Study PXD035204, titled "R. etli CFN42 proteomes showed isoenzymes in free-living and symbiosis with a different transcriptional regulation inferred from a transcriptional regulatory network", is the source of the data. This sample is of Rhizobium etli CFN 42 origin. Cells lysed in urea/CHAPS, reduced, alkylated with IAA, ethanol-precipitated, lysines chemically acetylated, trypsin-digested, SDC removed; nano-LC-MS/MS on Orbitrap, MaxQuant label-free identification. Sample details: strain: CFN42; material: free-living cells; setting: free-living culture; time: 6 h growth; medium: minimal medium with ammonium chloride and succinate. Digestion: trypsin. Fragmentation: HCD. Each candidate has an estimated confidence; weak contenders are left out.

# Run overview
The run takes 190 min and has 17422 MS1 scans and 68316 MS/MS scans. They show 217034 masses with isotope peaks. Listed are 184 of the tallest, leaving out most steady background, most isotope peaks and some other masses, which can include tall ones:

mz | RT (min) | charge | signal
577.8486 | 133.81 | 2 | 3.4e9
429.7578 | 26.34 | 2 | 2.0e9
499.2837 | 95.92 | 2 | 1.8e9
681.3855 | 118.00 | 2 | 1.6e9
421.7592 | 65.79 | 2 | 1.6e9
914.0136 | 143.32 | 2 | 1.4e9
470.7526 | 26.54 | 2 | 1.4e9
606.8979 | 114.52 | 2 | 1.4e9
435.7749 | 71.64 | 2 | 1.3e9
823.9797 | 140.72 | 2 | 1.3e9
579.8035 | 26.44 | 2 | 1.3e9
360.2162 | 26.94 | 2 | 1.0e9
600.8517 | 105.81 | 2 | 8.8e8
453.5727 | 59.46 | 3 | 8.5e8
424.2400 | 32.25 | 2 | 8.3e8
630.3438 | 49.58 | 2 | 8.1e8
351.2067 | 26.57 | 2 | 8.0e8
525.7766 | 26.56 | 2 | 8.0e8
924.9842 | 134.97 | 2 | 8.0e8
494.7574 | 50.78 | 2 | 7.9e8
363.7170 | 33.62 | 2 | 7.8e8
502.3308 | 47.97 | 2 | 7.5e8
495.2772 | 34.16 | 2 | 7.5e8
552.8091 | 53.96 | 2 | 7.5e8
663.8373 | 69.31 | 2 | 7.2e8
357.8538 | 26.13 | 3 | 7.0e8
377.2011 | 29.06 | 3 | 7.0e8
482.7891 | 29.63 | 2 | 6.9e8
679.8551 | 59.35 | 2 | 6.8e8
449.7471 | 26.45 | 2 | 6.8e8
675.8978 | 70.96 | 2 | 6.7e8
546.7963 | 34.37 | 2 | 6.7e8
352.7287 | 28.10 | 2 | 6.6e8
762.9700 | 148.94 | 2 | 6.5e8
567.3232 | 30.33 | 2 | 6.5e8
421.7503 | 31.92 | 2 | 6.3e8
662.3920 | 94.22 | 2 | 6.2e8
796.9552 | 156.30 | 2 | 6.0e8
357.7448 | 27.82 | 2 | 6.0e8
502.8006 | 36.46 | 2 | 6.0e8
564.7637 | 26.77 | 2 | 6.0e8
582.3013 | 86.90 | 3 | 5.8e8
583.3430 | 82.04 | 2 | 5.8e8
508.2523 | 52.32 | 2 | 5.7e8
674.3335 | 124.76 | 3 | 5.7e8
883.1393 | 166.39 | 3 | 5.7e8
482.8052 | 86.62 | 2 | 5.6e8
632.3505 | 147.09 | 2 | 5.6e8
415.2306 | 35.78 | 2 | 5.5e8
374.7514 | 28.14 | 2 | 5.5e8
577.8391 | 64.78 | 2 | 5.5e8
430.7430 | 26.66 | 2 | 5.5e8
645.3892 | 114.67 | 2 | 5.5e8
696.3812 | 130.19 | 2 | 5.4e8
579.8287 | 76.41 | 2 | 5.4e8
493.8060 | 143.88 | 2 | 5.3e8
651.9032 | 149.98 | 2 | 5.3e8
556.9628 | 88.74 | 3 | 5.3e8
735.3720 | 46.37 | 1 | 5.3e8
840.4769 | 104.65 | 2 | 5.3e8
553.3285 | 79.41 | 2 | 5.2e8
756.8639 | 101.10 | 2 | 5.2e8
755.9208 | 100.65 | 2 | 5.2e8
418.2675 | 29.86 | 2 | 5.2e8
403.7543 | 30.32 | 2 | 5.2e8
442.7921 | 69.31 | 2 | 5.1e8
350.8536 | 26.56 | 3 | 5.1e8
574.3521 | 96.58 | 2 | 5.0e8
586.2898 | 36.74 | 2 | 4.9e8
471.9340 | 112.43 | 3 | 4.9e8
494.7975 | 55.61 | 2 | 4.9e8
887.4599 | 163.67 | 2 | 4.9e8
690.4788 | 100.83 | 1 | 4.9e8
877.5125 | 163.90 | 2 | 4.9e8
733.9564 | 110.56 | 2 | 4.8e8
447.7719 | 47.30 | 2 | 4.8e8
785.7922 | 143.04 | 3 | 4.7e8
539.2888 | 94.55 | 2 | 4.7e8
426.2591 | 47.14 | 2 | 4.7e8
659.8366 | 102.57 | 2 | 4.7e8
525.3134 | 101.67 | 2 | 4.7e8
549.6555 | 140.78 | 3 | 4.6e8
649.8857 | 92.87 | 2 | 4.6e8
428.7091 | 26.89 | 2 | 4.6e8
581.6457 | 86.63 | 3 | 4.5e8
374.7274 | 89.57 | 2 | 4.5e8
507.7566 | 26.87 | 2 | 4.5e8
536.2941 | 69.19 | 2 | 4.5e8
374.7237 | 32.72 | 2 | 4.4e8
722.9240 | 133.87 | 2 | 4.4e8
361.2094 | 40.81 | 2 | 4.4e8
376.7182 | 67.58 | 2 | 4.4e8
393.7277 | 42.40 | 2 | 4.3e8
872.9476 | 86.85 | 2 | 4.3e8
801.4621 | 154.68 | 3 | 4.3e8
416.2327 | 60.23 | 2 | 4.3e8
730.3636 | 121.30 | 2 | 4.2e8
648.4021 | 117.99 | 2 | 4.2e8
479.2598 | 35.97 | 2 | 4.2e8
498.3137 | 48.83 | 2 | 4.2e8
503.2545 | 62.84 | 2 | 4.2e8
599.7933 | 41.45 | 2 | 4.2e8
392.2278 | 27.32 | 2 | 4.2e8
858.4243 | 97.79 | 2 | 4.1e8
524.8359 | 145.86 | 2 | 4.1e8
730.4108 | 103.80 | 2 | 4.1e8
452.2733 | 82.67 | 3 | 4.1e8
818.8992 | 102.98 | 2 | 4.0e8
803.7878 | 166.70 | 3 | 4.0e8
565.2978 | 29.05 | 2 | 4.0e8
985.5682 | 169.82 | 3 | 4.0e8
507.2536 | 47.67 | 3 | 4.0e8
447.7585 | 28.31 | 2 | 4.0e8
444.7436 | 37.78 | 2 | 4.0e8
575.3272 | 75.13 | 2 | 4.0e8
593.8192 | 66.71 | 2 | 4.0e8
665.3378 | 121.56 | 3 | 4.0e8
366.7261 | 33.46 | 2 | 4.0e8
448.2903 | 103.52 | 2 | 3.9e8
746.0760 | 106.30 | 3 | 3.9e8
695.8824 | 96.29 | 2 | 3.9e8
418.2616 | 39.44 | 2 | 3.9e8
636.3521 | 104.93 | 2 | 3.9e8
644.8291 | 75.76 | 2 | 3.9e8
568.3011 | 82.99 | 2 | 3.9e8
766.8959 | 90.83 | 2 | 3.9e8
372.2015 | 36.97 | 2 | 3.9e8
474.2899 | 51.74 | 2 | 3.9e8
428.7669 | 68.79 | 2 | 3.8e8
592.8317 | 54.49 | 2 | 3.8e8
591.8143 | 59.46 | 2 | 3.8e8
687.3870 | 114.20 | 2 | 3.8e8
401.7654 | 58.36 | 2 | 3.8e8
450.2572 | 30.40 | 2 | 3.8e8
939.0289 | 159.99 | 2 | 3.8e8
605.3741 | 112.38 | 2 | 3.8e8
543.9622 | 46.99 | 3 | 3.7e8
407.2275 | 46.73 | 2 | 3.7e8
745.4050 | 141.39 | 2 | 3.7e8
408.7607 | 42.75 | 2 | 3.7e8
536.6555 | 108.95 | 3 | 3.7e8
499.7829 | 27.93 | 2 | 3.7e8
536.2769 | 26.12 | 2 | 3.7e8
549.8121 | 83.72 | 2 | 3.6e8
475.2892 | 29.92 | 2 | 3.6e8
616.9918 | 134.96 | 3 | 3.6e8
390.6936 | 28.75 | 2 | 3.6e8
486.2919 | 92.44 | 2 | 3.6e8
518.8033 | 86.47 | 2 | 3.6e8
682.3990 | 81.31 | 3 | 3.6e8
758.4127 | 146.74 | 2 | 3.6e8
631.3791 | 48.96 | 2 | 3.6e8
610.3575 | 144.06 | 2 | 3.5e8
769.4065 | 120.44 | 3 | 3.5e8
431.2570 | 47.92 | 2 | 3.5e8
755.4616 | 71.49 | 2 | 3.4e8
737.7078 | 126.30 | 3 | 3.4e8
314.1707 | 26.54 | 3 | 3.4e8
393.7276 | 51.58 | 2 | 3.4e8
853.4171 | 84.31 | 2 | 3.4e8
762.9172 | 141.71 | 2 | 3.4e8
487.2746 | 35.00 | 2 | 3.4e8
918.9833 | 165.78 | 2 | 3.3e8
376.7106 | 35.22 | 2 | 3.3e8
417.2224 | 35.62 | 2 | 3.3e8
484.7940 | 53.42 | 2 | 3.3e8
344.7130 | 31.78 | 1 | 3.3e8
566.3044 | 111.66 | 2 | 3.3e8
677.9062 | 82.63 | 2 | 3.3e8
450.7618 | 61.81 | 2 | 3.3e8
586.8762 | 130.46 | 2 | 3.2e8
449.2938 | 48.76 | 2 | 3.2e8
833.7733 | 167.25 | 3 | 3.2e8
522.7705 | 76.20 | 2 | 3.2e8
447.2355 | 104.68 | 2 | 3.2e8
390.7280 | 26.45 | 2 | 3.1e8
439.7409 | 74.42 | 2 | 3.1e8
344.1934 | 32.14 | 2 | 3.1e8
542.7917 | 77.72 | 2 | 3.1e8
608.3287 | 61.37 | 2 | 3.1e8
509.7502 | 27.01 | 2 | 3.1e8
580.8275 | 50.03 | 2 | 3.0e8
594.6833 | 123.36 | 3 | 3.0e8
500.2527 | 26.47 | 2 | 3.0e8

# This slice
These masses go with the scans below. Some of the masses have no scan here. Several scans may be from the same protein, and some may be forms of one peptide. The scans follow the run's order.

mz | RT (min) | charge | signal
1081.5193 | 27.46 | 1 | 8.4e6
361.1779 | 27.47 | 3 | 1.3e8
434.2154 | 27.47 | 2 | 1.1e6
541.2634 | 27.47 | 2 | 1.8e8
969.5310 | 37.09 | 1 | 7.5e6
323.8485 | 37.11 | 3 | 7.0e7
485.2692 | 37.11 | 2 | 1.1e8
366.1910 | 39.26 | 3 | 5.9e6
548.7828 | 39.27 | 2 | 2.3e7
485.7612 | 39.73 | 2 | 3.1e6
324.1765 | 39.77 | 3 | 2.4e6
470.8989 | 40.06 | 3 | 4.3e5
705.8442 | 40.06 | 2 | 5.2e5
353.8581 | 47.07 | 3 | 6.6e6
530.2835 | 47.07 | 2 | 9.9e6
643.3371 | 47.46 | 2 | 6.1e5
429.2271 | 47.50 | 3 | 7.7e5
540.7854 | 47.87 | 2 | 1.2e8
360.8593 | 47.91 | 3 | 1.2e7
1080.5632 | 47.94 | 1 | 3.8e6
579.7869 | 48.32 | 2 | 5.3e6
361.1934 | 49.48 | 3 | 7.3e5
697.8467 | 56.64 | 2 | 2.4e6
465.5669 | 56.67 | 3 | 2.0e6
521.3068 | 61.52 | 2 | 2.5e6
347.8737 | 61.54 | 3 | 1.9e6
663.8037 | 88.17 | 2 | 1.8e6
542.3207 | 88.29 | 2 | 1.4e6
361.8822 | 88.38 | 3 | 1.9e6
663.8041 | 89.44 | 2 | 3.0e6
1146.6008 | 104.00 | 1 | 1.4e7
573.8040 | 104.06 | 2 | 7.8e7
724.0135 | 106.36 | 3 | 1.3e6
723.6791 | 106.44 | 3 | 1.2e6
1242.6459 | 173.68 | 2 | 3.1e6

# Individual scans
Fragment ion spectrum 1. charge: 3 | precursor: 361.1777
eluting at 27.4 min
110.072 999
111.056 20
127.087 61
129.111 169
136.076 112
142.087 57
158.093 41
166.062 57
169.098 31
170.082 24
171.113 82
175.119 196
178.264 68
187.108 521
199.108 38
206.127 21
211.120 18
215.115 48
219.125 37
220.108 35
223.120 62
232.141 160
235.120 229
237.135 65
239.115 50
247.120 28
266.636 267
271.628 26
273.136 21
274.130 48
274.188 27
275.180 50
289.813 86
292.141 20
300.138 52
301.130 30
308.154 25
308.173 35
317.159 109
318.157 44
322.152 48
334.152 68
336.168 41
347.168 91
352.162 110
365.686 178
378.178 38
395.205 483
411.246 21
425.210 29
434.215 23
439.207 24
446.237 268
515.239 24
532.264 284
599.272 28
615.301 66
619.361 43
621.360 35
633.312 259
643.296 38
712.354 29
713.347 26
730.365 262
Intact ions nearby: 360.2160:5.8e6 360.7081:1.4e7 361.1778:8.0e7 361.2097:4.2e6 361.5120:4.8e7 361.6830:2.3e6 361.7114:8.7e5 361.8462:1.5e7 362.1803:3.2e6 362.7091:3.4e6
Proposed peptides: {"DVHPTHYGR": "99%"}
Protein: DNA-directed RNA polymerase subunit beta (rpoB, Q2K9M4)
What each peak is: 110.07 Imm-H, 187.11 a2, 395.21 y3, 532.26 y4, 266.64 y4^2, 730.37 y6, 633.31 y5, 235.12 internal HP, 175.12 y1, 365.69 y6^2, 232.14 y2, 136.08 Imm-Y, 352.16 b3, 317.16 y5^2, 289.81 y7^3, 171.11 internal PT-CO, 334.15 b3-H2O, 615.30 y5-H2O, 237.14 internal VH, 239.12 internal TH, 215.12 y2-NH3, 318.16 internal HPT-H2O, 158.09 y1-NH3, 336.17 internal HPT, 199.11 internal PT, 378.18 y3-NH3, 301.13 internal HY, 425.21 y7-H2O^2, 712.35 y6-H2O, 308.15 y5-H2O^2, 515.24 y4-NH3, 434.22 y7^2, 273.14 internal HY-CO, 211.12 internal TH-CO

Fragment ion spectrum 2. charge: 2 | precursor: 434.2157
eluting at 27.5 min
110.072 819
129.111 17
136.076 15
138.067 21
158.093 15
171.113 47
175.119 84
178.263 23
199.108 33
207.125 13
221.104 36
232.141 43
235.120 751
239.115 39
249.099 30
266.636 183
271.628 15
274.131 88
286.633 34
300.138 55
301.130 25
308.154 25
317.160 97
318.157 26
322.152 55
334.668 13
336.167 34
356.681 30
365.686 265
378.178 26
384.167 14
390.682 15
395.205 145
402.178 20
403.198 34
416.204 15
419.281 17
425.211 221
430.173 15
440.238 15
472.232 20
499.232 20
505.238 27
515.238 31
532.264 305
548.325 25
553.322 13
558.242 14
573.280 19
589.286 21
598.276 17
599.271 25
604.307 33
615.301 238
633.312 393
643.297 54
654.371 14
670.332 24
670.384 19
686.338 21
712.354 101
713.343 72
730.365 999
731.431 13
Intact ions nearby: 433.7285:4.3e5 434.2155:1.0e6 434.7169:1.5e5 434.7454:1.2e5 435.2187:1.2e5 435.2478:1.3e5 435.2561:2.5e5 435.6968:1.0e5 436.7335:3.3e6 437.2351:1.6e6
Against scan 1, this peptide measures about 214.09 Da lighter. The two peak together, so the shorter may have broken off the longer in the ion source. The peaks in common include scan 1's y2, y3, y4, y4^2, y5, y5^2, y6 and y6^2.
Proposed peptides: {"HPTHYGR": "99%"}
Protein: DNA-directed RNA polymerase subunit beta (rpoB, Q2K9M4)
What each peak is: 730.37 y6, 110.07 Imm-H, 235.12 b2, 633.31 y5, 532.26 y4, 365.69 y6^2, 615.30 y5-H2O, 425.21 p-H2O^2, 266.64 y4^2, 395.21 y3, 712.35 y6-H2O, 317.16 y5^2, 175.12 y1, 713.34 y6-NH3, 171.11 internal PT-CO, 232.14 y2, 239.12 internal TH, 221.10 internal TH-H2O, 336.17 b3, 199.11 internal PT, 515.24 y4-NH3, 356.68 y6-H2O^2, 378.18 y3-NH3, 318.16 b3-H2O, 308.15 y5-H2O^2, 301.13 internal HY, 402.18 internal THY, 499.23 internal PTHY, 158.09 y1-NH3, 136.08 Imm-Y, 384.17 internal THY-H2O, 207.13 a2

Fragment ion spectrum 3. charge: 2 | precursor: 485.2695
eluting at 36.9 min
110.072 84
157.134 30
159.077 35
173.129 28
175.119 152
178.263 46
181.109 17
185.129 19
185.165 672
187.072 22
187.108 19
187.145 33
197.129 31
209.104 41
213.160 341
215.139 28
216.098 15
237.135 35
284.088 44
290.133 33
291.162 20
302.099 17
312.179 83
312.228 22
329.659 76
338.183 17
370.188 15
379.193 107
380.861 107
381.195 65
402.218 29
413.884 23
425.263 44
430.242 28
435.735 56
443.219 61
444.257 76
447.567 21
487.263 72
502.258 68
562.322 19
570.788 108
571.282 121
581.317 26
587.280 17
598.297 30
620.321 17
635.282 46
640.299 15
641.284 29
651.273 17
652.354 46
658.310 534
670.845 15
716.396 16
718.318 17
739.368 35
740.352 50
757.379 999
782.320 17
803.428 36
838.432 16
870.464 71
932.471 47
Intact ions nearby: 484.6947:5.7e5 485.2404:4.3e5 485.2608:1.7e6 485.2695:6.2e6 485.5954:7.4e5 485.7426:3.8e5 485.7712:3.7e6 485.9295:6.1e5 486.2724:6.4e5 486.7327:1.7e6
Proposed peptides: {"VIVSQMHR": "99%"}
Protein: DNA-directed RNA polymerase subunit beta (rpoB, Q2K9M4)
What each peak is: 757.38 y6, 185.17 a2, 658.31 y5, 213.16 b2, 175.12 y1, 571.28 y4, 379.19 y6^2, 110.07 Imm-H, 312.18 y2, 329.66 y5^2, 870.46 y7, 443.22 y3, 435.74 y7^2, 740.35 y6-NH3, 739.37 y6-H2O, 641.28 y5-NH3, 312.23 b3, 187.11 internal VS, 216.10 internal SQ, 640.30 y5-H2O, 370.19 y6-H2O^2

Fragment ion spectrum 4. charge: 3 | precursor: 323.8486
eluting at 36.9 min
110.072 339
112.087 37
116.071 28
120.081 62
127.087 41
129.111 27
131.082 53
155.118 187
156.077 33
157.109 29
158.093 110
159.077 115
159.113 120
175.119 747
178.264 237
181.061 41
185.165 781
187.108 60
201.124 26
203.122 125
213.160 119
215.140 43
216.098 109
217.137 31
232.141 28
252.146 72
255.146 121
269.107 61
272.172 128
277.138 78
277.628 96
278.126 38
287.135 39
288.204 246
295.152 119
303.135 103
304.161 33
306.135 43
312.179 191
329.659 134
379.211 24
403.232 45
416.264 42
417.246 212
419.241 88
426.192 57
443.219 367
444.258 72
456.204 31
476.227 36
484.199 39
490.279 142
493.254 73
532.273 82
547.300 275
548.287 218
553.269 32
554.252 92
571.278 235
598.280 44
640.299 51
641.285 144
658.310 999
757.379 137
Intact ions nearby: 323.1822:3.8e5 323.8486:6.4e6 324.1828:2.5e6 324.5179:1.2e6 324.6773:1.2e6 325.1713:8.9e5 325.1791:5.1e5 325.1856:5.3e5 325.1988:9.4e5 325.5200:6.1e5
The same neutral mass as scan 3, at another charge and at about the same time. Shared peaks include that scan's b2, y1, y2, y3, y4, y5, y5^2 and y6.
Proposed peptides: {"VIVSQMHR": "99%"}
Protein: DNA-directed RNA polymerase subunit beta (rpoB, Q2K9M4)
What each peak is: 658.31 y5, 185.17 a2, 175.12 y1, 443.22 y3, 110.07 Imm-H, 571.28 y4, 312.18 y2, 641.29 y5-NH3, 757.38 y6, 329.66 y5^2, 159.11 internal VS-CO, 295.15 y2-NH3, 213.16 b2, 158.09 y1-NH3, 216.10 internal SQ, 277.63 y4-NH3^2, 554.25 y4-NH3, 269.11 internal MH, 187.11 internal VS, 426.19 y3-NH3, 640.30 y5-H2O, 484.20 internal SQMH, 112.09 Imm-R-NH3, 553.27 y4-H2O, 157.11 y1-H2O

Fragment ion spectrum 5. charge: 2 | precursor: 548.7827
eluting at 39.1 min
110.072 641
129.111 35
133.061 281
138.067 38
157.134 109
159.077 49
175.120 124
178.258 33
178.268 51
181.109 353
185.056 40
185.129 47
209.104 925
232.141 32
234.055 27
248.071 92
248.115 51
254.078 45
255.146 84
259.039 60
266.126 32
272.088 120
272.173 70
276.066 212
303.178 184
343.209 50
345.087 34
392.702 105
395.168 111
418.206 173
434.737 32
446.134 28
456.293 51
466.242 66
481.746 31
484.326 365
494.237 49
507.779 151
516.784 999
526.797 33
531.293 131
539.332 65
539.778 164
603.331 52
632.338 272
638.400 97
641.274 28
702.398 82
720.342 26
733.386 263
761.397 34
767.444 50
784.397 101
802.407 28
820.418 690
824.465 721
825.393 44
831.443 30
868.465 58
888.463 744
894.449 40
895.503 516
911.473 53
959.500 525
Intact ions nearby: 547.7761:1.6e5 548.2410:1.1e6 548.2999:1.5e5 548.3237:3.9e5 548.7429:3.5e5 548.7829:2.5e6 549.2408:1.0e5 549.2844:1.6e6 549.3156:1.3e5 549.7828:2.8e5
Proposed peptides: {"HAGEVM[+15.9949]LAPR": "99%"}
Protein: DNA-directed RNA polymerase subunit beta (rpoB, Q2K9M4)
What each peak is: 516.78 p-CH4SO^2, 209.10 b2, 888.46 y8, 824.47 y8-CH4SO, 110.07 Imm-H, 959.50 y9, 895.50 y9-CH4SO, 181.11 a2, 539.78 p-H2O^2, 175.12 y1, 395.17 b4, 638.40 y6-CH4SO, 255.15 y2-NH3, 702.40 y6, 272.17 y2, 466.24 a5, 539.33 y5-CH4SO, 603.33 y5, 248.12 b3-H2O, 456.29 y4, 767.44 y7-CH4SO, 343.21 y3, 494.24 b5, 825.39 b8, 761.40 b8-CH4SO, 266.13 b3, 831.44 y7, 641.27 b6
Probably mixed in: DC[+57.0215]STTIDAGR, charge 2, m/z 548.24; its peaks: 232.14 y2, 276.07 b2, 303.18 y3, 418.21 y4, 531.29 y5, 632.34 y6, 733.39 y7, 820.42 y8

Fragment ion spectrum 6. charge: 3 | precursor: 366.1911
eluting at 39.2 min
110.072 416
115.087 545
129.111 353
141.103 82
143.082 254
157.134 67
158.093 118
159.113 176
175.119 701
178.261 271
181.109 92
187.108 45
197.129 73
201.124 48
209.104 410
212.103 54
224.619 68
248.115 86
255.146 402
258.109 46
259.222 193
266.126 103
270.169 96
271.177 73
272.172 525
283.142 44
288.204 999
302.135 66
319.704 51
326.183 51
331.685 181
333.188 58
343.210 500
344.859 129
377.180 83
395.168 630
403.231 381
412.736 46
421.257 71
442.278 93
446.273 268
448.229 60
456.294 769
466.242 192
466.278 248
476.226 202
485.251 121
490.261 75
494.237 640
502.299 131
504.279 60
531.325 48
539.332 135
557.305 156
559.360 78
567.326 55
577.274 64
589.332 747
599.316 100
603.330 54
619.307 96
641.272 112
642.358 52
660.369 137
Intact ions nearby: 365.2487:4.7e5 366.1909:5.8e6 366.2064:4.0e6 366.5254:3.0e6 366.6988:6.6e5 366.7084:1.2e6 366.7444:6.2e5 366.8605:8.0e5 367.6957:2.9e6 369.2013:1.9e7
Same neutral mass as scan 5, at another charge and at about the same time. The peaks in common include scan 5's b4, b5, b6, y1, y2, y3, y4 and y5.
Proposed peptides: {"HAGEVM[+15.9949]LAPR": "99%"}
Protein: DNA-directed RNA polymerase subunit beta (rpoB, Q2K9M4)
What each peak is: 456.29 y4, 175.12 y1, 494.24 b5, 395.17 b4, 272.17 y2, 343.21 y3, 110.07 Imm-H, 209.10 b2, 255.15 y2-NH3, 476.23 b5-H2O, 466.24 a5, 539.33 y5-CH4SO, 344.86 p-CH4SO^3, 158.09 y1-NH3, 641.27 b6, 266.13 b3, 181.11 a2, 248.12 b3-H2O, 577.27 b6-CH4SO, 603.33 y5, 326.18 y3-NH3, 258.11 internal AGE

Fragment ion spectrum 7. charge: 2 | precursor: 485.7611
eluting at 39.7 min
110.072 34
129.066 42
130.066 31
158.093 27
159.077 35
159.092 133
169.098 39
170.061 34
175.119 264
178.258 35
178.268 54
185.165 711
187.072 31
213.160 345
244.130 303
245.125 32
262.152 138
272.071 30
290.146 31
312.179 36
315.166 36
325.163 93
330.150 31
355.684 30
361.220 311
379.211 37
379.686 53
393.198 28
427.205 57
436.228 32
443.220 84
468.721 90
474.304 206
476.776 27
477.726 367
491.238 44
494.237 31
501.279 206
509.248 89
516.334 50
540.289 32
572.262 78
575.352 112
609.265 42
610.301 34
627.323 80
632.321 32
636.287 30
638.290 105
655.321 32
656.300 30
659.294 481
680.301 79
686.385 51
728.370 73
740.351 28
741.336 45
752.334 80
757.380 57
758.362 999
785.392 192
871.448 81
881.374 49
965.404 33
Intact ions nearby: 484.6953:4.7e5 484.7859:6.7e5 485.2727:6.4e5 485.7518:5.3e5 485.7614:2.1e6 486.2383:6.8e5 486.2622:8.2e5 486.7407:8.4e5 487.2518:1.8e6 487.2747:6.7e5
Compared with scan 3, this peptide measures about 0.98 Da heavier. Recurring here: that scan's b2, y1, y2 and y3. Moved by the same mass, divided by the ion's charge: that scan's y4 to 572.26, y5 to 659.29, y5^2 to 330.15, y6 to 758.36, y6^2 to 379.69.
Proposed peptides: {"VIVSQ[+0.9840]MHR": "99%"}
Protein: DNA-directed RNA polymerase subunit beta (rpoB, Q2K9M4)
What each peak is: 758.36 y6, 185.17 a2, 659.29 y5, 213.16 b2, 175.12 y1, 443.22 y3, 871.45 y7, 572.26 y4, 379.69 y6^2, 741.34 y6-NH3, 312.18 y2, 110.07 Imm-H, 436.23 y7^2, 330.15 y5^2, 740.35 y6-H2O, 158.09 y1-NH3

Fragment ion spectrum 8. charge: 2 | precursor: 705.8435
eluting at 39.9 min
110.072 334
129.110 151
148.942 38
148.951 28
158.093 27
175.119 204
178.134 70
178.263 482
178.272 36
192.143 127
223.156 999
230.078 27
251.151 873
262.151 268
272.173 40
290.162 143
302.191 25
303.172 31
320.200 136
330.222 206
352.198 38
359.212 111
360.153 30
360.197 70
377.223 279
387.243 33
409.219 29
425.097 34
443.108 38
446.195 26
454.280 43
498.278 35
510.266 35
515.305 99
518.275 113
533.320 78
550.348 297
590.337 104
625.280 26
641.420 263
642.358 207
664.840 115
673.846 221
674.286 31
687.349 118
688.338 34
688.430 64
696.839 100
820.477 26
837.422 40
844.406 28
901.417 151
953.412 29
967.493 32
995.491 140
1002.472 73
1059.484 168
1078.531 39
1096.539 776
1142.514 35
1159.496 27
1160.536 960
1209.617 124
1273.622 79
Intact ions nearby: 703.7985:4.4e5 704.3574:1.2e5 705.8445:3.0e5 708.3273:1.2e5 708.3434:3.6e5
Proposed peptides: {"HITGTGPNDM[+15.9949]VPR": "99%"}
Protein: Peptidase protein (Caspase-1 like protein) (RHE_PA00011, Q2K2A2)
What each peak is: 223.16 a2, 1160.54 y11, 251.15 b2, 1096.54 y11-CH4SO, 110.07 Imm-H, 673.85 p-CH4SO^2, 175.12 y1, 1059.48 y10, 901.42 y8, 995.49 y10-CH4SO, 1209.62 y12-CH4SO, 518.28 y4, 696.84 p-H2O^2, 1273.62 y12, 1002.47 y9, 454.28 y4-CH4SO, 272.17 y2, 837.42 y8-CH4SO, 352.20 b3, 510.27 b5, 409.22 b4, 844.41 y7, 230.08 internal ND, 158.09 y1-NH3

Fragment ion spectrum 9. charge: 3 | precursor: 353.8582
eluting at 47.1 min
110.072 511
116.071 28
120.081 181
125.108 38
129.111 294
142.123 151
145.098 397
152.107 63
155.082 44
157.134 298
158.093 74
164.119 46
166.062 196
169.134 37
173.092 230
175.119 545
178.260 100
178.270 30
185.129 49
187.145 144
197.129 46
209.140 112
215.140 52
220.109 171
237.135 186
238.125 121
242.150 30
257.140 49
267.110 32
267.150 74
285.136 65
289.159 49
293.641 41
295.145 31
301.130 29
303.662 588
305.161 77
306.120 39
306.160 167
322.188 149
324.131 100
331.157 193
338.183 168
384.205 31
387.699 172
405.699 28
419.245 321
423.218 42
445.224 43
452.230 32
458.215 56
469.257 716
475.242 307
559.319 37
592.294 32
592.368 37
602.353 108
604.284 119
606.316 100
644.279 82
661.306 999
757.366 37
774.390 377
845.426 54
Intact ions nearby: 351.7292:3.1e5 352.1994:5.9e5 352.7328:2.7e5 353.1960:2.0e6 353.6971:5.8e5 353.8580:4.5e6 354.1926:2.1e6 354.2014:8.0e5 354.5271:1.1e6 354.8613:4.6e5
Proposed peptides: {"LTALGEHYR": "99%"}
Protein: Peptidase protein (Caspase-1 like protein) (RHE_PA00011, Q2K2A2)
What each peak is: 661.31 y5, 175.12 y1, 110.07 Imm-H, 145.10 internal TA-CO, 774.39 y6, 475.24 y3, 157.13 internal AL-CO, 173.09 internal TA, 331.16 y5^2, 387.70 y6^2, 338.18 y2, 187.15 a2, 238.13 y3^2, 604.28 y4, 324.13 internal GEH, 644.28 y5-NH3, 158.09 y1-NH3, 458.22 y3-NH3, 845.43 y7, 215.14 b2, 185.13 internal AL, 197.13 b2-H2O, 155.08 internal TA-H2O, 423.22 y7^2, 293.64 y4-H2O^2, 306.12 internal GEH-H2O, 757.37 y6-NH3, 267.11 internal EH, 242.15 internal ALG, 301.13 internal HY

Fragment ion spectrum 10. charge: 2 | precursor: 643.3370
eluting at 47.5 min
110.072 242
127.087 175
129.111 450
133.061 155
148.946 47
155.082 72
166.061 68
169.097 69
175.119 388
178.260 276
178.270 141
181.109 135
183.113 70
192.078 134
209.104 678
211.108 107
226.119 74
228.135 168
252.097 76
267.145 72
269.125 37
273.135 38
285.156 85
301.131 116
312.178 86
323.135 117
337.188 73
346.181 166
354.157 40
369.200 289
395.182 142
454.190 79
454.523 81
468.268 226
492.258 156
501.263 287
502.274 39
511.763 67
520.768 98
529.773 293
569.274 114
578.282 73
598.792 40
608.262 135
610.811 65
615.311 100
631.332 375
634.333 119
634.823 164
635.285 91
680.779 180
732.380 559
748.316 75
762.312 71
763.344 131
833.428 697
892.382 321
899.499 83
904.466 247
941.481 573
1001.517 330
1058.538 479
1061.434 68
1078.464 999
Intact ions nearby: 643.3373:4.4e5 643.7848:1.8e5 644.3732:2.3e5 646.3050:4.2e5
Proposed peptides: {"LNGPATTYVGHR": "99%"}
Protein: Lipid-A-disaccharide synthase (lpxB, Q2K8X5)
What each peak is: 833.43 y7, 732.38 y6, 1058.54 y10, 175.12 y1, 631.33 y5, 1001.52 y9, 529.77 y10^2, 369.20 y3, 501.26 y9^2, 904.47 y8, 110.07 Imm-H, 468.27 y4, 127.09 internal GP-CO, 228.14 b2, 634.82 p-NH3^2, 492.26 y9-H2O^2, 634.33 p-H2O^2, 211.11 b2-NH3, 520.77 y10-H2O^2, 312.18 y2, 285.16 b3, 226.12 internal GPA, 578.28 y11-NH3^2, 267.15 b3-H2O, 155.08 internal GP, 169.10 internal PA, 269.13 internal NGP
Probably mixed in: AHWEQMEAER, charge 2, m/z 643.78; its peaks: 209.10 b2, 395.18 b3, 635.29 y5, 763.34 y6, 892.38 y7, 1078.46 y8

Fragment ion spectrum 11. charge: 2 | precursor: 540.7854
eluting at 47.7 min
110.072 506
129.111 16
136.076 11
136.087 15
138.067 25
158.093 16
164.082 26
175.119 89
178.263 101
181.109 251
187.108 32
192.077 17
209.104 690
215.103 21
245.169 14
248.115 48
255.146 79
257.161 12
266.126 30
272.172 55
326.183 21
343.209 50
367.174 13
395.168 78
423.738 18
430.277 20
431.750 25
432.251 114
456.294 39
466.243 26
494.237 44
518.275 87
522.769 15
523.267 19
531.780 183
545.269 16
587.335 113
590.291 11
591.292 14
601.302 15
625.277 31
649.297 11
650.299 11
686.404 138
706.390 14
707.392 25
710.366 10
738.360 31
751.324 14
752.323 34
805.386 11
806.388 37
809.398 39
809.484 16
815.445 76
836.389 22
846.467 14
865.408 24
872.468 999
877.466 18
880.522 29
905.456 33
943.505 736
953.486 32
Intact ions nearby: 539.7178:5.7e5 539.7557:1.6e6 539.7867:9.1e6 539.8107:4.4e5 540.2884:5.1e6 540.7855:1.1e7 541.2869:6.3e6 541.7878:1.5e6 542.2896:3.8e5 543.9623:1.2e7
Compared with scan 5, the neutral mass is about 15.99 Da lighter. Recurring here: that scan's b2, b3, b4, b5, y1, y2, y3 and y4. Moved by the same mass: that scan's b6 to 625.28, b8 to 809.40, y5 to 587.34, y6 to 686.40, y7 to 815.45.
Proposed peptides: {"HAGEVMLAPR": "99%"}
Protein: DNA-directed RNA polymerase subunit beta (rpoB, Q2K9M4)
What each peak is: 872.47 y8, 943.51 y9, 209.10 b2, 110.07 Imm-H, 181.11 a2, 531.78 p-H2O^2, 686.40 y6, 587.34 y5, 175.12 y1, 255.15 y2-NH3, 395.17 b4, 815.45 y7, 272.17 y2, 343.21 y3, 248.12 b3-H2O, 494.24 b5, 809.40 b8, 456.29 y4, 625.28 b6, 738.36 b7, 266.13 b3, 466.24 a5, 326.18 y3-NH3, 158.09 y1-NH3, 367.17 a4, 710.37 a7
Probably mixed in: TDRFEGVVR, charge 2, m/z 539.79; its peaks: 430.28 y4, 649.30 b5, 706.39 y6, 805.39 b7

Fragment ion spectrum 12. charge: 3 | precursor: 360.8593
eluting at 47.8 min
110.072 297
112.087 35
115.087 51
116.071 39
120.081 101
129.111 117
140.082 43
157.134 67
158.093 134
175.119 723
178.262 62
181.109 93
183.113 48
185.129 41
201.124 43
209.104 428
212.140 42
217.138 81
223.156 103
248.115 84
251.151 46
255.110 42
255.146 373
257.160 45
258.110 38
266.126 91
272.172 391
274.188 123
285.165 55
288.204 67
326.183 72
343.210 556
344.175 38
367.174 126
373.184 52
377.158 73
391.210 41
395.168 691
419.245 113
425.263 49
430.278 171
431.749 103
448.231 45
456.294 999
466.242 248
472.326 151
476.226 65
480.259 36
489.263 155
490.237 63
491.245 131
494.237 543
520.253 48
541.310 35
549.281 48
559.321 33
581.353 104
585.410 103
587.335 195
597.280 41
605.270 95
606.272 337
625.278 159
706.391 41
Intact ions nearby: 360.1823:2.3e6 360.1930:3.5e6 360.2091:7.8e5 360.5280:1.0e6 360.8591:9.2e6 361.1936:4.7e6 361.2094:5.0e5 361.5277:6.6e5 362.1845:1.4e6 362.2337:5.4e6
Same neutral mass as scan 11, at another charge and at about the same time. Shared peaks include scan 11's b4, b5, b6, y1, y2, y3, y4 and y5.
Proposed peptides: {"HAGEVMLAPR": "99%"}
Protein: DNA-directed RNA polymerase subunit beta (rpoB, Q2K9M4)
What each peak is: 456.29 y4, 175.12 y1, 395.17 b4, 343.21 y3, 494.24 b5, 209.10 b2, 272.17 y2, 255.15 y2-NH3, 110.07 Imm-H, 466.24 a5, 587.34 y5, 625.28 b6, 158.09 y1-NH3, 367.17 a4, 181.11 a2, 266.13 b3, 248.12 b3-H2O, 377.16 b4-H2O, 326.18 y3-NH3, 157.13 internal LA-CO, 476.23 b5-H2O, 597.28 a6, 185.13 internal LA, 258.11 internal AGE, 112.09 Imm-R-NH3
Probably mixed in: TDRFEGVVR, charge 3, m/z 360.19; its peaks: 274.19 y2, 373.18 b3, 430.28 y4, 520.25 b4, 559.32 y5, 706.39 y6

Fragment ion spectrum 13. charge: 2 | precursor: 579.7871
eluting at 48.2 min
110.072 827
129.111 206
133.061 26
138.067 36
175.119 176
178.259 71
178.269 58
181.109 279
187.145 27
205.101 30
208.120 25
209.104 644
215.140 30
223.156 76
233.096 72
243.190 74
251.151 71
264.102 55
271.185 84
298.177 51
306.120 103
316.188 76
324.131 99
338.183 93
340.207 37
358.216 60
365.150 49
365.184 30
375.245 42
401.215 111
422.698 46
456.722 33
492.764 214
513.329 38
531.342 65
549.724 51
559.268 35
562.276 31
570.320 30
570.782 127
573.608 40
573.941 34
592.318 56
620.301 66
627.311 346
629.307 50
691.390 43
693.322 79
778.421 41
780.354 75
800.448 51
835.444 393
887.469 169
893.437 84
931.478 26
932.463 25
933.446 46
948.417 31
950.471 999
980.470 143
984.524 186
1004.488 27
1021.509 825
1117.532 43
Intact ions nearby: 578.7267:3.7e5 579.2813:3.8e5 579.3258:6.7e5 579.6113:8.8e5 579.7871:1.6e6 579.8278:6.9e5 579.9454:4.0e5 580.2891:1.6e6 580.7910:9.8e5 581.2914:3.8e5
Proposed peptides: {"HADGSVNFGVR": "99%"}
Protein: Peptidase protein (Caspase-1 like protein) (RHE_PA00011, Q2K2A2)
What each peak is: 950.47 y9, 110.07 Imm-H, 1021.51 y10, 209.10 b2, 835.44 y8, 181.11 a2, 175.12 y1, 570.78 p-H2O^2, 306.12 b3-H2O, 324.13 b3, 592.32 y5, 933.45 y9-NH3, 691.39 y6, 778.42 y7, 1004.49 y10-NH3, 932.46 y9-H2O

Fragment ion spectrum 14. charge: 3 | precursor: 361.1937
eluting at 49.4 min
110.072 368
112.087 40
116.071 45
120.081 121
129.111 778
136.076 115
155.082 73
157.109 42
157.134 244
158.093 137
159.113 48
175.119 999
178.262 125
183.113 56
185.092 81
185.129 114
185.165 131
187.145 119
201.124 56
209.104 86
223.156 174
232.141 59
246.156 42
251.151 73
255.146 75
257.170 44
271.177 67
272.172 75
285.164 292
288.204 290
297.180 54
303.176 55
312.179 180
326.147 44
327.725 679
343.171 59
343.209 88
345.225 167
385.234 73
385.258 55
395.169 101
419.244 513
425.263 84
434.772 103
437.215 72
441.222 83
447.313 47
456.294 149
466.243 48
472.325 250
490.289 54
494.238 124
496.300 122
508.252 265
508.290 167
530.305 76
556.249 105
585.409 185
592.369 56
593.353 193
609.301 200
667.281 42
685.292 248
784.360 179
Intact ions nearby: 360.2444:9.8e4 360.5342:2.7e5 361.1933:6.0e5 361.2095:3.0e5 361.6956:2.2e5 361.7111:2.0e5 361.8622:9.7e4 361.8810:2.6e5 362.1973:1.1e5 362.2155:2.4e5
Proposed peptides: {"HAGEVMLAPR picked at isotope +1": "99%"}
Protein: DNA-directed RNA polymerase subunit beta (rpoB, Q2K9M4)
What each peak is: 175.12 y1, 110.07 Imm-H, 456.29 y4, 158.09 y1-NH3, 494.24 b5, 395.17 b4, 343.21 y3, 209.10 b2, 272.17 y2, 255.15 y2-NH3, 466.24 a5, 157.11 y1-H2O, 112.09 Imm-R-NH3

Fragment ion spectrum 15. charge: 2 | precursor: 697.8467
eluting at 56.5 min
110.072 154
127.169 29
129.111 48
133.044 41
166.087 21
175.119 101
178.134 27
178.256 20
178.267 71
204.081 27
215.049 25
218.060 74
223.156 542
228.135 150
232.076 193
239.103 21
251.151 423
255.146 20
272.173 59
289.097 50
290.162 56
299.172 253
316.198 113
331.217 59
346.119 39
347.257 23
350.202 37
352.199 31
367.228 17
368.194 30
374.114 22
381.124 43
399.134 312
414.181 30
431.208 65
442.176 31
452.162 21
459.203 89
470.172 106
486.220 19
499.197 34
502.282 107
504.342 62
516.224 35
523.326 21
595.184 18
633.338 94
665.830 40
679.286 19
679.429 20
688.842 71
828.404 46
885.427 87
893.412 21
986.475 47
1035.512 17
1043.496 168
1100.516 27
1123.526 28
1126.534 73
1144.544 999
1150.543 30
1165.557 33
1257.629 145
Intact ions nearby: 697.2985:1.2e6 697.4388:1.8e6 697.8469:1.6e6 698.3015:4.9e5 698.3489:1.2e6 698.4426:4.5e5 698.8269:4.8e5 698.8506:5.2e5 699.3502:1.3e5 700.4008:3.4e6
Against scan 8, the neutral mass is about 15.99 Da lighter. The peaks in common include scan 8's b2, b3, y1 and y2. Shifted by that mass: scan 8's y4 to 502.28, y7 to 828.40, y8 to 885.43, y9 to 986.48, y10 to 1043.50.
Proposed peptides: {"HITGTGPNDMVPR": "99%"}
Protein: Peptidase protein (Caspase-1 like protein) (RHE_PA00011, Q2K2A2)
What each peak is: 1144.54 y11, 223.16 a2, 251.15 b2, 1043.50 y10, 110.07 Imm-H, 1257.63 y12, 502.28 y4, 175.12 y1, 885.43 y8, 1126.53 y11-H2O, 688.84 p-H2O^2, 272.17 y2, 986.48 y9, 828.40 y7, 352.20 b3, 1123.53 b11, 893.41 b9, 255.15 y2-NH3

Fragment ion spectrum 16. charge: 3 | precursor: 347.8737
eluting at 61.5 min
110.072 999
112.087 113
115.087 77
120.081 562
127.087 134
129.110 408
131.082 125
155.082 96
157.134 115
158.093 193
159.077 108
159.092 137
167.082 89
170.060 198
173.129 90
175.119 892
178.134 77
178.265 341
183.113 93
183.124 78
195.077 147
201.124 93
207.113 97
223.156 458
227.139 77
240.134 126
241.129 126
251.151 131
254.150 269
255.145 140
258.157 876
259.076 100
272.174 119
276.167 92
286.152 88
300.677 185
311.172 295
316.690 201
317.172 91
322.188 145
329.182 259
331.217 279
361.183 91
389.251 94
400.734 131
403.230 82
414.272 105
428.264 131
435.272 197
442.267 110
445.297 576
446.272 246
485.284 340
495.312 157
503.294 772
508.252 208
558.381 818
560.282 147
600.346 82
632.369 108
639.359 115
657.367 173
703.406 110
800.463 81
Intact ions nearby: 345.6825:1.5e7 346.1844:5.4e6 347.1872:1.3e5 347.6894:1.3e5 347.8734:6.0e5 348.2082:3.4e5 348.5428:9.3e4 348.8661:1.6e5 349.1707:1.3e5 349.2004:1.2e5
Proposed peptides: {"LSALGPGGLTR": "99%"}
Protein: DNA-directed RNA polymerase subunit beta (rpoB, Q2K9M4)
What each peak is: 175.12 y1, 258.16 y2-H2O, 503.29 y5, 485.28 y5-H2O, 254.15 b3-H2O, 329.18 internal SALG, 446.27 y4, 158.09 y1-NH3, 300.68 y6^2, 657.37 y7, 428.26 y4-H2O, 639.36 y7-H2O, 112.09 Imm-R-NH3, 442.27 b5, 414.27 a5, 389.25 y3, 201.12 b2, 183.11 b2-H2O, 276.17 y2, 173.13 a2, 600.35 y6

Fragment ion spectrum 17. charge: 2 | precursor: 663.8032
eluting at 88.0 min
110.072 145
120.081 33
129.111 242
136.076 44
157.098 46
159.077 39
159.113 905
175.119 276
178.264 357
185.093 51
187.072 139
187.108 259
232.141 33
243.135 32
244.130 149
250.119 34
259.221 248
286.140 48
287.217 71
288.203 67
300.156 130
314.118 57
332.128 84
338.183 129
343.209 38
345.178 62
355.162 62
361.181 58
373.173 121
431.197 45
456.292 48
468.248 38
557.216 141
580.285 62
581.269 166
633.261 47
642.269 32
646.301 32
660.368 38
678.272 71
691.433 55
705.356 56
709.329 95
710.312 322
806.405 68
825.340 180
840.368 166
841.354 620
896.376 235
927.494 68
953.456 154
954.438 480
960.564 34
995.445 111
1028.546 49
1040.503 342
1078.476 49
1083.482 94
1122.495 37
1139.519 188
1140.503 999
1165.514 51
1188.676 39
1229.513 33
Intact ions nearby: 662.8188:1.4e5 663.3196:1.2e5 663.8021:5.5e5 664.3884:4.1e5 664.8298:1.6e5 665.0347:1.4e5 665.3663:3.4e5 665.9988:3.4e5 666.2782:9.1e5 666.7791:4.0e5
Proposed peptides: {"SVGELMENQ[+0.9840]YR": "60%", "SVGELMEN[+0.9840]QYR": "40%"}
Protein: DNA-directed RNA polymerase subunit beta (rpoB, Q2K9M4)
What each peak is (best match): 1140.50 y9, 159.11 a2, 841.35 y6, 954.44 y7, 710.31 y5, 175.12 y1, 187.11 b2, 581.27 y4, 244.13 b3, 187.07 internal GE, 300.16 internal GEL, 338.18 y2, 373.17 b4, 1083.48 y8, 355.16 b4-H2O, 345.18 a4, 286.14 internal VGE, 157.10 internal VG, 431.20 internal GELM, 136.08 Imm-Y, 159.08 internal GE-CO, 468.25 b5-H2O, 1122.50 y9-H2O, 243.14 internal EL

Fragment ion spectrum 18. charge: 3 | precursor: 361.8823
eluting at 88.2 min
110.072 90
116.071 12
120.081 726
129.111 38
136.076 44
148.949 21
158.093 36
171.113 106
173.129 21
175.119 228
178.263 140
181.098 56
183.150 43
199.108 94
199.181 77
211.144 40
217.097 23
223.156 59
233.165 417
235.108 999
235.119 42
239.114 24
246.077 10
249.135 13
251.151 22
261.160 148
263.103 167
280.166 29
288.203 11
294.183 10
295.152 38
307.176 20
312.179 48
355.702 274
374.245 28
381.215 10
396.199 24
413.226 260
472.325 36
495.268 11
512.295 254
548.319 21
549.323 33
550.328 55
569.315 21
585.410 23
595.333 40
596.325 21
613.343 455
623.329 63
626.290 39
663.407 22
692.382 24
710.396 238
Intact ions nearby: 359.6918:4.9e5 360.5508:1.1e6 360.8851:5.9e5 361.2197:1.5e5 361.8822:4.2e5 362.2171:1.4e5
Proposed peptides: {"FILPTVTHR": "99%"}
Protein: Lipid-A-disaccharide synthase (lpxB, Q2K8X5)
What each peak is: 120.08 Imm-F, 613.34 y5, 233.17 a2, 355.70 y6^2, 413.23 y3, 512.30 y4, 710.40 y6, 175.12 y1, 261.16 b2, 171.11 internal PT-CO, 199.11 internal PT, 110.07 Imm-H, 181.10 internal PT-H2O, 312.18 y2, 183.15 internal LP-CO, 595.33 y5-H2O, 211.14 internal LP, 295.15 y2-NH3, 158.09 y1-NH3, 374.25 b3, 239.11 internal TH, 692.38 y6-H2O, 396.20 y3-NH3, 307.18 y5^2, 495.27 y4-NH3

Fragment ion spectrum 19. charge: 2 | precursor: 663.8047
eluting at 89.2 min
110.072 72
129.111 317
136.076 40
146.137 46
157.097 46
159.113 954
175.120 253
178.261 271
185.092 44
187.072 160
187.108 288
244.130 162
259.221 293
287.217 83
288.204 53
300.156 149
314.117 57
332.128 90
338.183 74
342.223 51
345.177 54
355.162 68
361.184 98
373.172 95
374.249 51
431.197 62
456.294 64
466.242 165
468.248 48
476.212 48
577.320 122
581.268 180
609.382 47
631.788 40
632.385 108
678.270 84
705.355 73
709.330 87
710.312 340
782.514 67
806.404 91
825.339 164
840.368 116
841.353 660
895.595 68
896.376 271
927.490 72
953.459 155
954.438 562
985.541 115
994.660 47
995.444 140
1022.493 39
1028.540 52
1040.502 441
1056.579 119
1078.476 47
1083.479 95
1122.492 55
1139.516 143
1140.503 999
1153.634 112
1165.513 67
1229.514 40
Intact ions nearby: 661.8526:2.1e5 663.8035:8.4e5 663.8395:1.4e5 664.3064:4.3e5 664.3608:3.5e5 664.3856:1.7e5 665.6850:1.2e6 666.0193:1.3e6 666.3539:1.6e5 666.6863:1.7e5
Proposed peptides: {"SVGELMEN[+0.9840]QYR": "95%"}
Protein: DNA-directed RNA polymerase subunit beta (rpoB, Q2K9M4)
What each peak is: 1140.50 y9, 159.11 a2, 841.35 y6, 954.44 y7, 710.31 y5, 187.11 b2, 175.12 y1, 581.27 y4, 466.24 y3, 244.13 b3, 187.07 internal GE, 300.16 internal GEL, 373.17 b4, 1083.48 y8, 338.18 y2, 355.16 b4-H2O, 431.20 internal GELM, 1122.49 y9-H2O, 345.18 a4, 468.25 b5-H2O, 157.10 internal VG, 136.08 Imm-Y

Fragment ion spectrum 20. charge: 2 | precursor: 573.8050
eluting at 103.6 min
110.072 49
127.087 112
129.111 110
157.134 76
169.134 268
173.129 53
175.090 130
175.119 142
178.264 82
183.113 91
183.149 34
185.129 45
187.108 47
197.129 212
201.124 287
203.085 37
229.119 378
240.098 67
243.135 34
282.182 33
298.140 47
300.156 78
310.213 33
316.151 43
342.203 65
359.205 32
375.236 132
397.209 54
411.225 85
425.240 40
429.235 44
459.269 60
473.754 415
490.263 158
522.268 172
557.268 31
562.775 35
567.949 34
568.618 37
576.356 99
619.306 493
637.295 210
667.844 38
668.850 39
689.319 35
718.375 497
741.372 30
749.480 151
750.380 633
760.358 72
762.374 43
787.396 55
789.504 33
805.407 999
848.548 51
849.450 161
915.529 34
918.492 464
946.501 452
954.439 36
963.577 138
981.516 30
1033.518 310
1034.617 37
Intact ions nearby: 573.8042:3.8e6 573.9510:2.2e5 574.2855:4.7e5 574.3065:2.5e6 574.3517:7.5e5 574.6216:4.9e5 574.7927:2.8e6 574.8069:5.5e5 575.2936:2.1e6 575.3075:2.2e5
Proposed peptides: {"LDLSVEDTVR": "99%"}
Protein: DNA-directed RNA polymerase subunit beta (rpoB, Q2K9M4)
What each peak is: 805.41 y7, 718.38 y6, 619.31 y5, 918.49 y8, 229.12 b2, 1033.52 y9, 201.12 a2, 490.26 y4, 175.12 y1, 375.24 y3, 411.23 b4-H2O, 342.20 b3, 787.40 y7-H2O, 187.11 internal SV, 298.14 internal DLS-H2O, 429.24 b4, 316.15 internal DLS

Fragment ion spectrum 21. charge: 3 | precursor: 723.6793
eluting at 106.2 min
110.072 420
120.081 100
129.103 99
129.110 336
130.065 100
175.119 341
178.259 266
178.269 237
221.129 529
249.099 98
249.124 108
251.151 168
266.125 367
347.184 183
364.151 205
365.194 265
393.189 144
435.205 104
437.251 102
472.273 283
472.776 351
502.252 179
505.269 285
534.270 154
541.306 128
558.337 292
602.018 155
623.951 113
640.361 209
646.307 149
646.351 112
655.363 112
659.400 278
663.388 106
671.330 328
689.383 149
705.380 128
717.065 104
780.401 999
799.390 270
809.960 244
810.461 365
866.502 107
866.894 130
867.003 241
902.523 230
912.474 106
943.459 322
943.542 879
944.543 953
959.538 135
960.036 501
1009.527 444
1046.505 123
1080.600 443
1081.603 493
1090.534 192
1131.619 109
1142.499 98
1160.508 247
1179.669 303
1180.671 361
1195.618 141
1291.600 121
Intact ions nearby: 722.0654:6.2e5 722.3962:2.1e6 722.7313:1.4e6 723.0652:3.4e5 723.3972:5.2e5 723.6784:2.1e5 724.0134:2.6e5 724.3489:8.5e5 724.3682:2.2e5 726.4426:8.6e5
Proposed peptides: {"ISVHAFC[+57.0215]ESEPLQHVMER": "99%"}
Protein: Pilus assembly protein, response regulator protein (cpaE, Q2KDQ5)
What each peak is: 1009.53 y8, 110.07 Imm-H, 175.12 y1, 671.33 y5, 505.27 y8^2, 799.39 y6, 1160.51 b10, 534.27 y4, 866.89 y14^2, 623.95 y15^3, 655.36 b6, 912.47 y7, 435.21 y3, 437.25 b4, 120.08 Imm-F, 1142.50 b10-H2O

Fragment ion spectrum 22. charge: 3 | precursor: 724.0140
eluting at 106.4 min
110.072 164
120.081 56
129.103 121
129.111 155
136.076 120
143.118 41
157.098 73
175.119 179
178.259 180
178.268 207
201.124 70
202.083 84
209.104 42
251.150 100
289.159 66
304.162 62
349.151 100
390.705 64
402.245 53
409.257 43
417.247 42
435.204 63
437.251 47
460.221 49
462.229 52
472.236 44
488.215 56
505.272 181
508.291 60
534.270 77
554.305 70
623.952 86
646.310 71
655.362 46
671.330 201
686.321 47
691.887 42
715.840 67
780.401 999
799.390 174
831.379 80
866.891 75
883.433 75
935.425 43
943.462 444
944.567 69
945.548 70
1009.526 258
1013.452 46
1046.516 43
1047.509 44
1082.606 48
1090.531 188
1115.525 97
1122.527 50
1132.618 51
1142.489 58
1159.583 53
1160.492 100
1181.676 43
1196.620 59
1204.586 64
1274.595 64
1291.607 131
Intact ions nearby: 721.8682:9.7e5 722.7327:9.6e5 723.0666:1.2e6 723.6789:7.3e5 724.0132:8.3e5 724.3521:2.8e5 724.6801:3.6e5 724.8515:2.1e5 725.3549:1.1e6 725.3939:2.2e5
Proposed peptides: {"ISVHAFC[+57.0215]ESEPLQHVMER picked at isotope +1": "99%"}
Protein: Pilus assembly protein, response regulator protein (cpaE, Q2KDQ5)
What each peak is: 1009.53 y8, 671.33 y5, 505.27 y8^2, 175.12 y1, 799.39 y6, 110.07 Imm-H, 623.95 y15^3, 831.38 y13^2, 534.27 y4, 866.89 y14^2, 201.12 b2, 435.20 y3, 304.16 y2, 508.29 b5, 1142.49 b10-H2O, 120.08 Imm-F, 437.25 b4, 655.36 b6, 1013.45 b9-H2O, 935.43 y15^2, 409.26 a4

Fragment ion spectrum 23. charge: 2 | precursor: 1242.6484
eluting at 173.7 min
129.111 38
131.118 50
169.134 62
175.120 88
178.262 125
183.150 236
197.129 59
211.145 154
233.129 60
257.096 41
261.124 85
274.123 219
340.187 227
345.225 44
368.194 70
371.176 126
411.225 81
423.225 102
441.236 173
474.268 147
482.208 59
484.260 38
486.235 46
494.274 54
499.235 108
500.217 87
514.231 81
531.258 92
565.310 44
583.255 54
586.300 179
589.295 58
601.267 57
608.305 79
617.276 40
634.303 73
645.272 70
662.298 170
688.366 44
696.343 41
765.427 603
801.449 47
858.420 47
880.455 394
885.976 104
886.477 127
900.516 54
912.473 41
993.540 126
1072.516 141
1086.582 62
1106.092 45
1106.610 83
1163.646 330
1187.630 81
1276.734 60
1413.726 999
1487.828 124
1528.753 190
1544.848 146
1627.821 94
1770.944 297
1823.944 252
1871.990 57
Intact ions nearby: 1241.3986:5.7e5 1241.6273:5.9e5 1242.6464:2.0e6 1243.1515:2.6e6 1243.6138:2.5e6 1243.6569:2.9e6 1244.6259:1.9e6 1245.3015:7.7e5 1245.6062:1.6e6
Proposed peptides: {"IC[+57.0215]PIETPEGPNIGLIN[+0.9840]SLATFAR": "99%"}
Protein: DNA-directed RNA polymerase subunit beta (rpoB, Q2K9M4)
What each peak is: 765.43 y7, 880.46 y8, 1163.65 y11, 1770.94 y17, 340.19 internal PIE, 274.12 b2, 441.24 internal PIET, 1544.85 y15, 886.48 y17^2 M+1, 993.54 y9, 371.18 b3, 1487.83 y14, 885.98 y17^2, 175.12 y1, 500.22 internal C[+57.0215]PIE, 608.31 internal PEGPNI, 1276.73 y12, 1871.99 y18, 494.27 y4, 1106.09 y21^2, 565.31 y5, 696.34 b6-H2O, 484.26 b4

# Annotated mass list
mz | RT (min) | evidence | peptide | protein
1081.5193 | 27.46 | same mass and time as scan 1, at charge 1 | DVHPTHYGR | rpoB
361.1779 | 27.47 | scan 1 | DVHPTHYGR | rpoB
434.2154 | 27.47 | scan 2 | HPTHYGR | rpoB
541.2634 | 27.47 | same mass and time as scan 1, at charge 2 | DVHPTHYGR | rpoB
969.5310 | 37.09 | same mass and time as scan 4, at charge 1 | VIVSQMHR | rpoB
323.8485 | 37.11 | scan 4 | VIVSQMHR | rpoB
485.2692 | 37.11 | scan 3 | VIVSQMHR | rpoB
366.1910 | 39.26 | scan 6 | HAGEVM[+15.9949]LAPR | rpoB
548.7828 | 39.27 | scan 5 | HAGEVM[+15.9949]LAPR | rpoB
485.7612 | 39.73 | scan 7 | VIVSQ[+0.9840]MHR | rpoB
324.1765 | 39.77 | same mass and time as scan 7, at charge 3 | VIVSQ[+0.9840]MHR | rpoB
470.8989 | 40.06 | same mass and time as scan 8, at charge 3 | HITGTGPNDM[+15.9949]VPR | Peptidase protein (Caspase-1 like protein) (Q2K2A2)
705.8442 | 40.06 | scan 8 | HITGTGPNDM[+15.9949]VPR | Peptidase protein (Caspase-1 like protein) (Q2K2A2)
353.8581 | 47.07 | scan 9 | LTALGEHYR | Peptidase protein (Caspase-1 like protein) (Q2K2A2)
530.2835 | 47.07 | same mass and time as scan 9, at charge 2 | LTALGEHYR | Peptidase protein (Caspase-1 like protein) (Q2K2A2)
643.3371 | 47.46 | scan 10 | LNGPATTYVGHR | lpxB
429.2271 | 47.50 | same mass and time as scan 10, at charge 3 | LNGPATTYVGHR | lpxB
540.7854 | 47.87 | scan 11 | HAGEVMLAPR | rpoB
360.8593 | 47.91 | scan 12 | HAGEVMLAPR | rpoB
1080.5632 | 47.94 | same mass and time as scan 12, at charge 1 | HAGEVMLAPR | rpoB
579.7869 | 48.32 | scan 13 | HADGSVNFGVR | Peptidase protein (Caspase-1 like protein) (Q2K2A2)
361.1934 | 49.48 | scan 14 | HAGEVMLAPR picked at isotope +1 | rpoB
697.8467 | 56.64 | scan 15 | HITGTGPNDMVPR | Peptidase protein (Caspase-1 like protein) (Q2K2A2)
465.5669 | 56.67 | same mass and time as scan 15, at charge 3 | HITGTGPNDMVPR | Peptidase protein (Caspase-1 like protein) (Q2K2A2)
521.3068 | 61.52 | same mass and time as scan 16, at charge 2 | LSALGPGGLTR | rpoB
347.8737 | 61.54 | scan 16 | LSALGPGGLTR | rpoB
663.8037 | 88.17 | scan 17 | SVGELMENQ[+0.9840]YR (site uncertain) | rpoB
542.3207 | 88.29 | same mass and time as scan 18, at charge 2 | FILPTVTHR | lpxB
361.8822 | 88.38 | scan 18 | FILPTVTHR | lpxB
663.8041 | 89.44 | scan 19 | SVGELMEN[+0.9840]QYR | rpoB
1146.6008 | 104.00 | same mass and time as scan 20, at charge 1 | LDLSVEDTVR | rpoB
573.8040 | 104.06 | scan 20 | LDLSVEDTVR | rpoB
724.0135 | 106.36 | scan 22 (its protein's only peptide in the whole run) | ISVHAFC[+57.0215]ESEPLQHVMER picked at isotope +1 | cpaE (rests on one peptide)
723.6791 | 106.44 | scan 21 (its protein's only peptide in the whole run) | ISVHAFC[+57.0215]ESEPLQHVMER | cpaE (rests on one peptide)
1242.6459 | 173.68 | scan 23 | IC[+57.0215]PIETPEGPNIGLIN[+0.9840]SLATFAR | rpoB

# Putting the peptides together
- Scans 1, 2, 3, 4, 5, 6, 7, 11, 12, 14, 16, 17, 19, 20 and 23: 8 peptides of DNA-directed RNA polymerase subunit beta (rpoB, Q2K9M4). These scans cover residues 152-159, 419-428, 465-475, 540-550, 559-590 and 648-657 of its 1379 residues.
- Scans 8, 9, 13 and 15: 3 peptides of Peptidase protein (Caspase-1 like protein) (RHE_PA00011, Q2K2A2). These scans cover residues 35-58 and 312-320 of its 328 residues.
- Scans 10 and 18: 2 peptides of Lipid-A-disaccharide synthase (lpxB, Q2K8X5). These scans cover residues 159-170 and 228-236 of its 389 residues.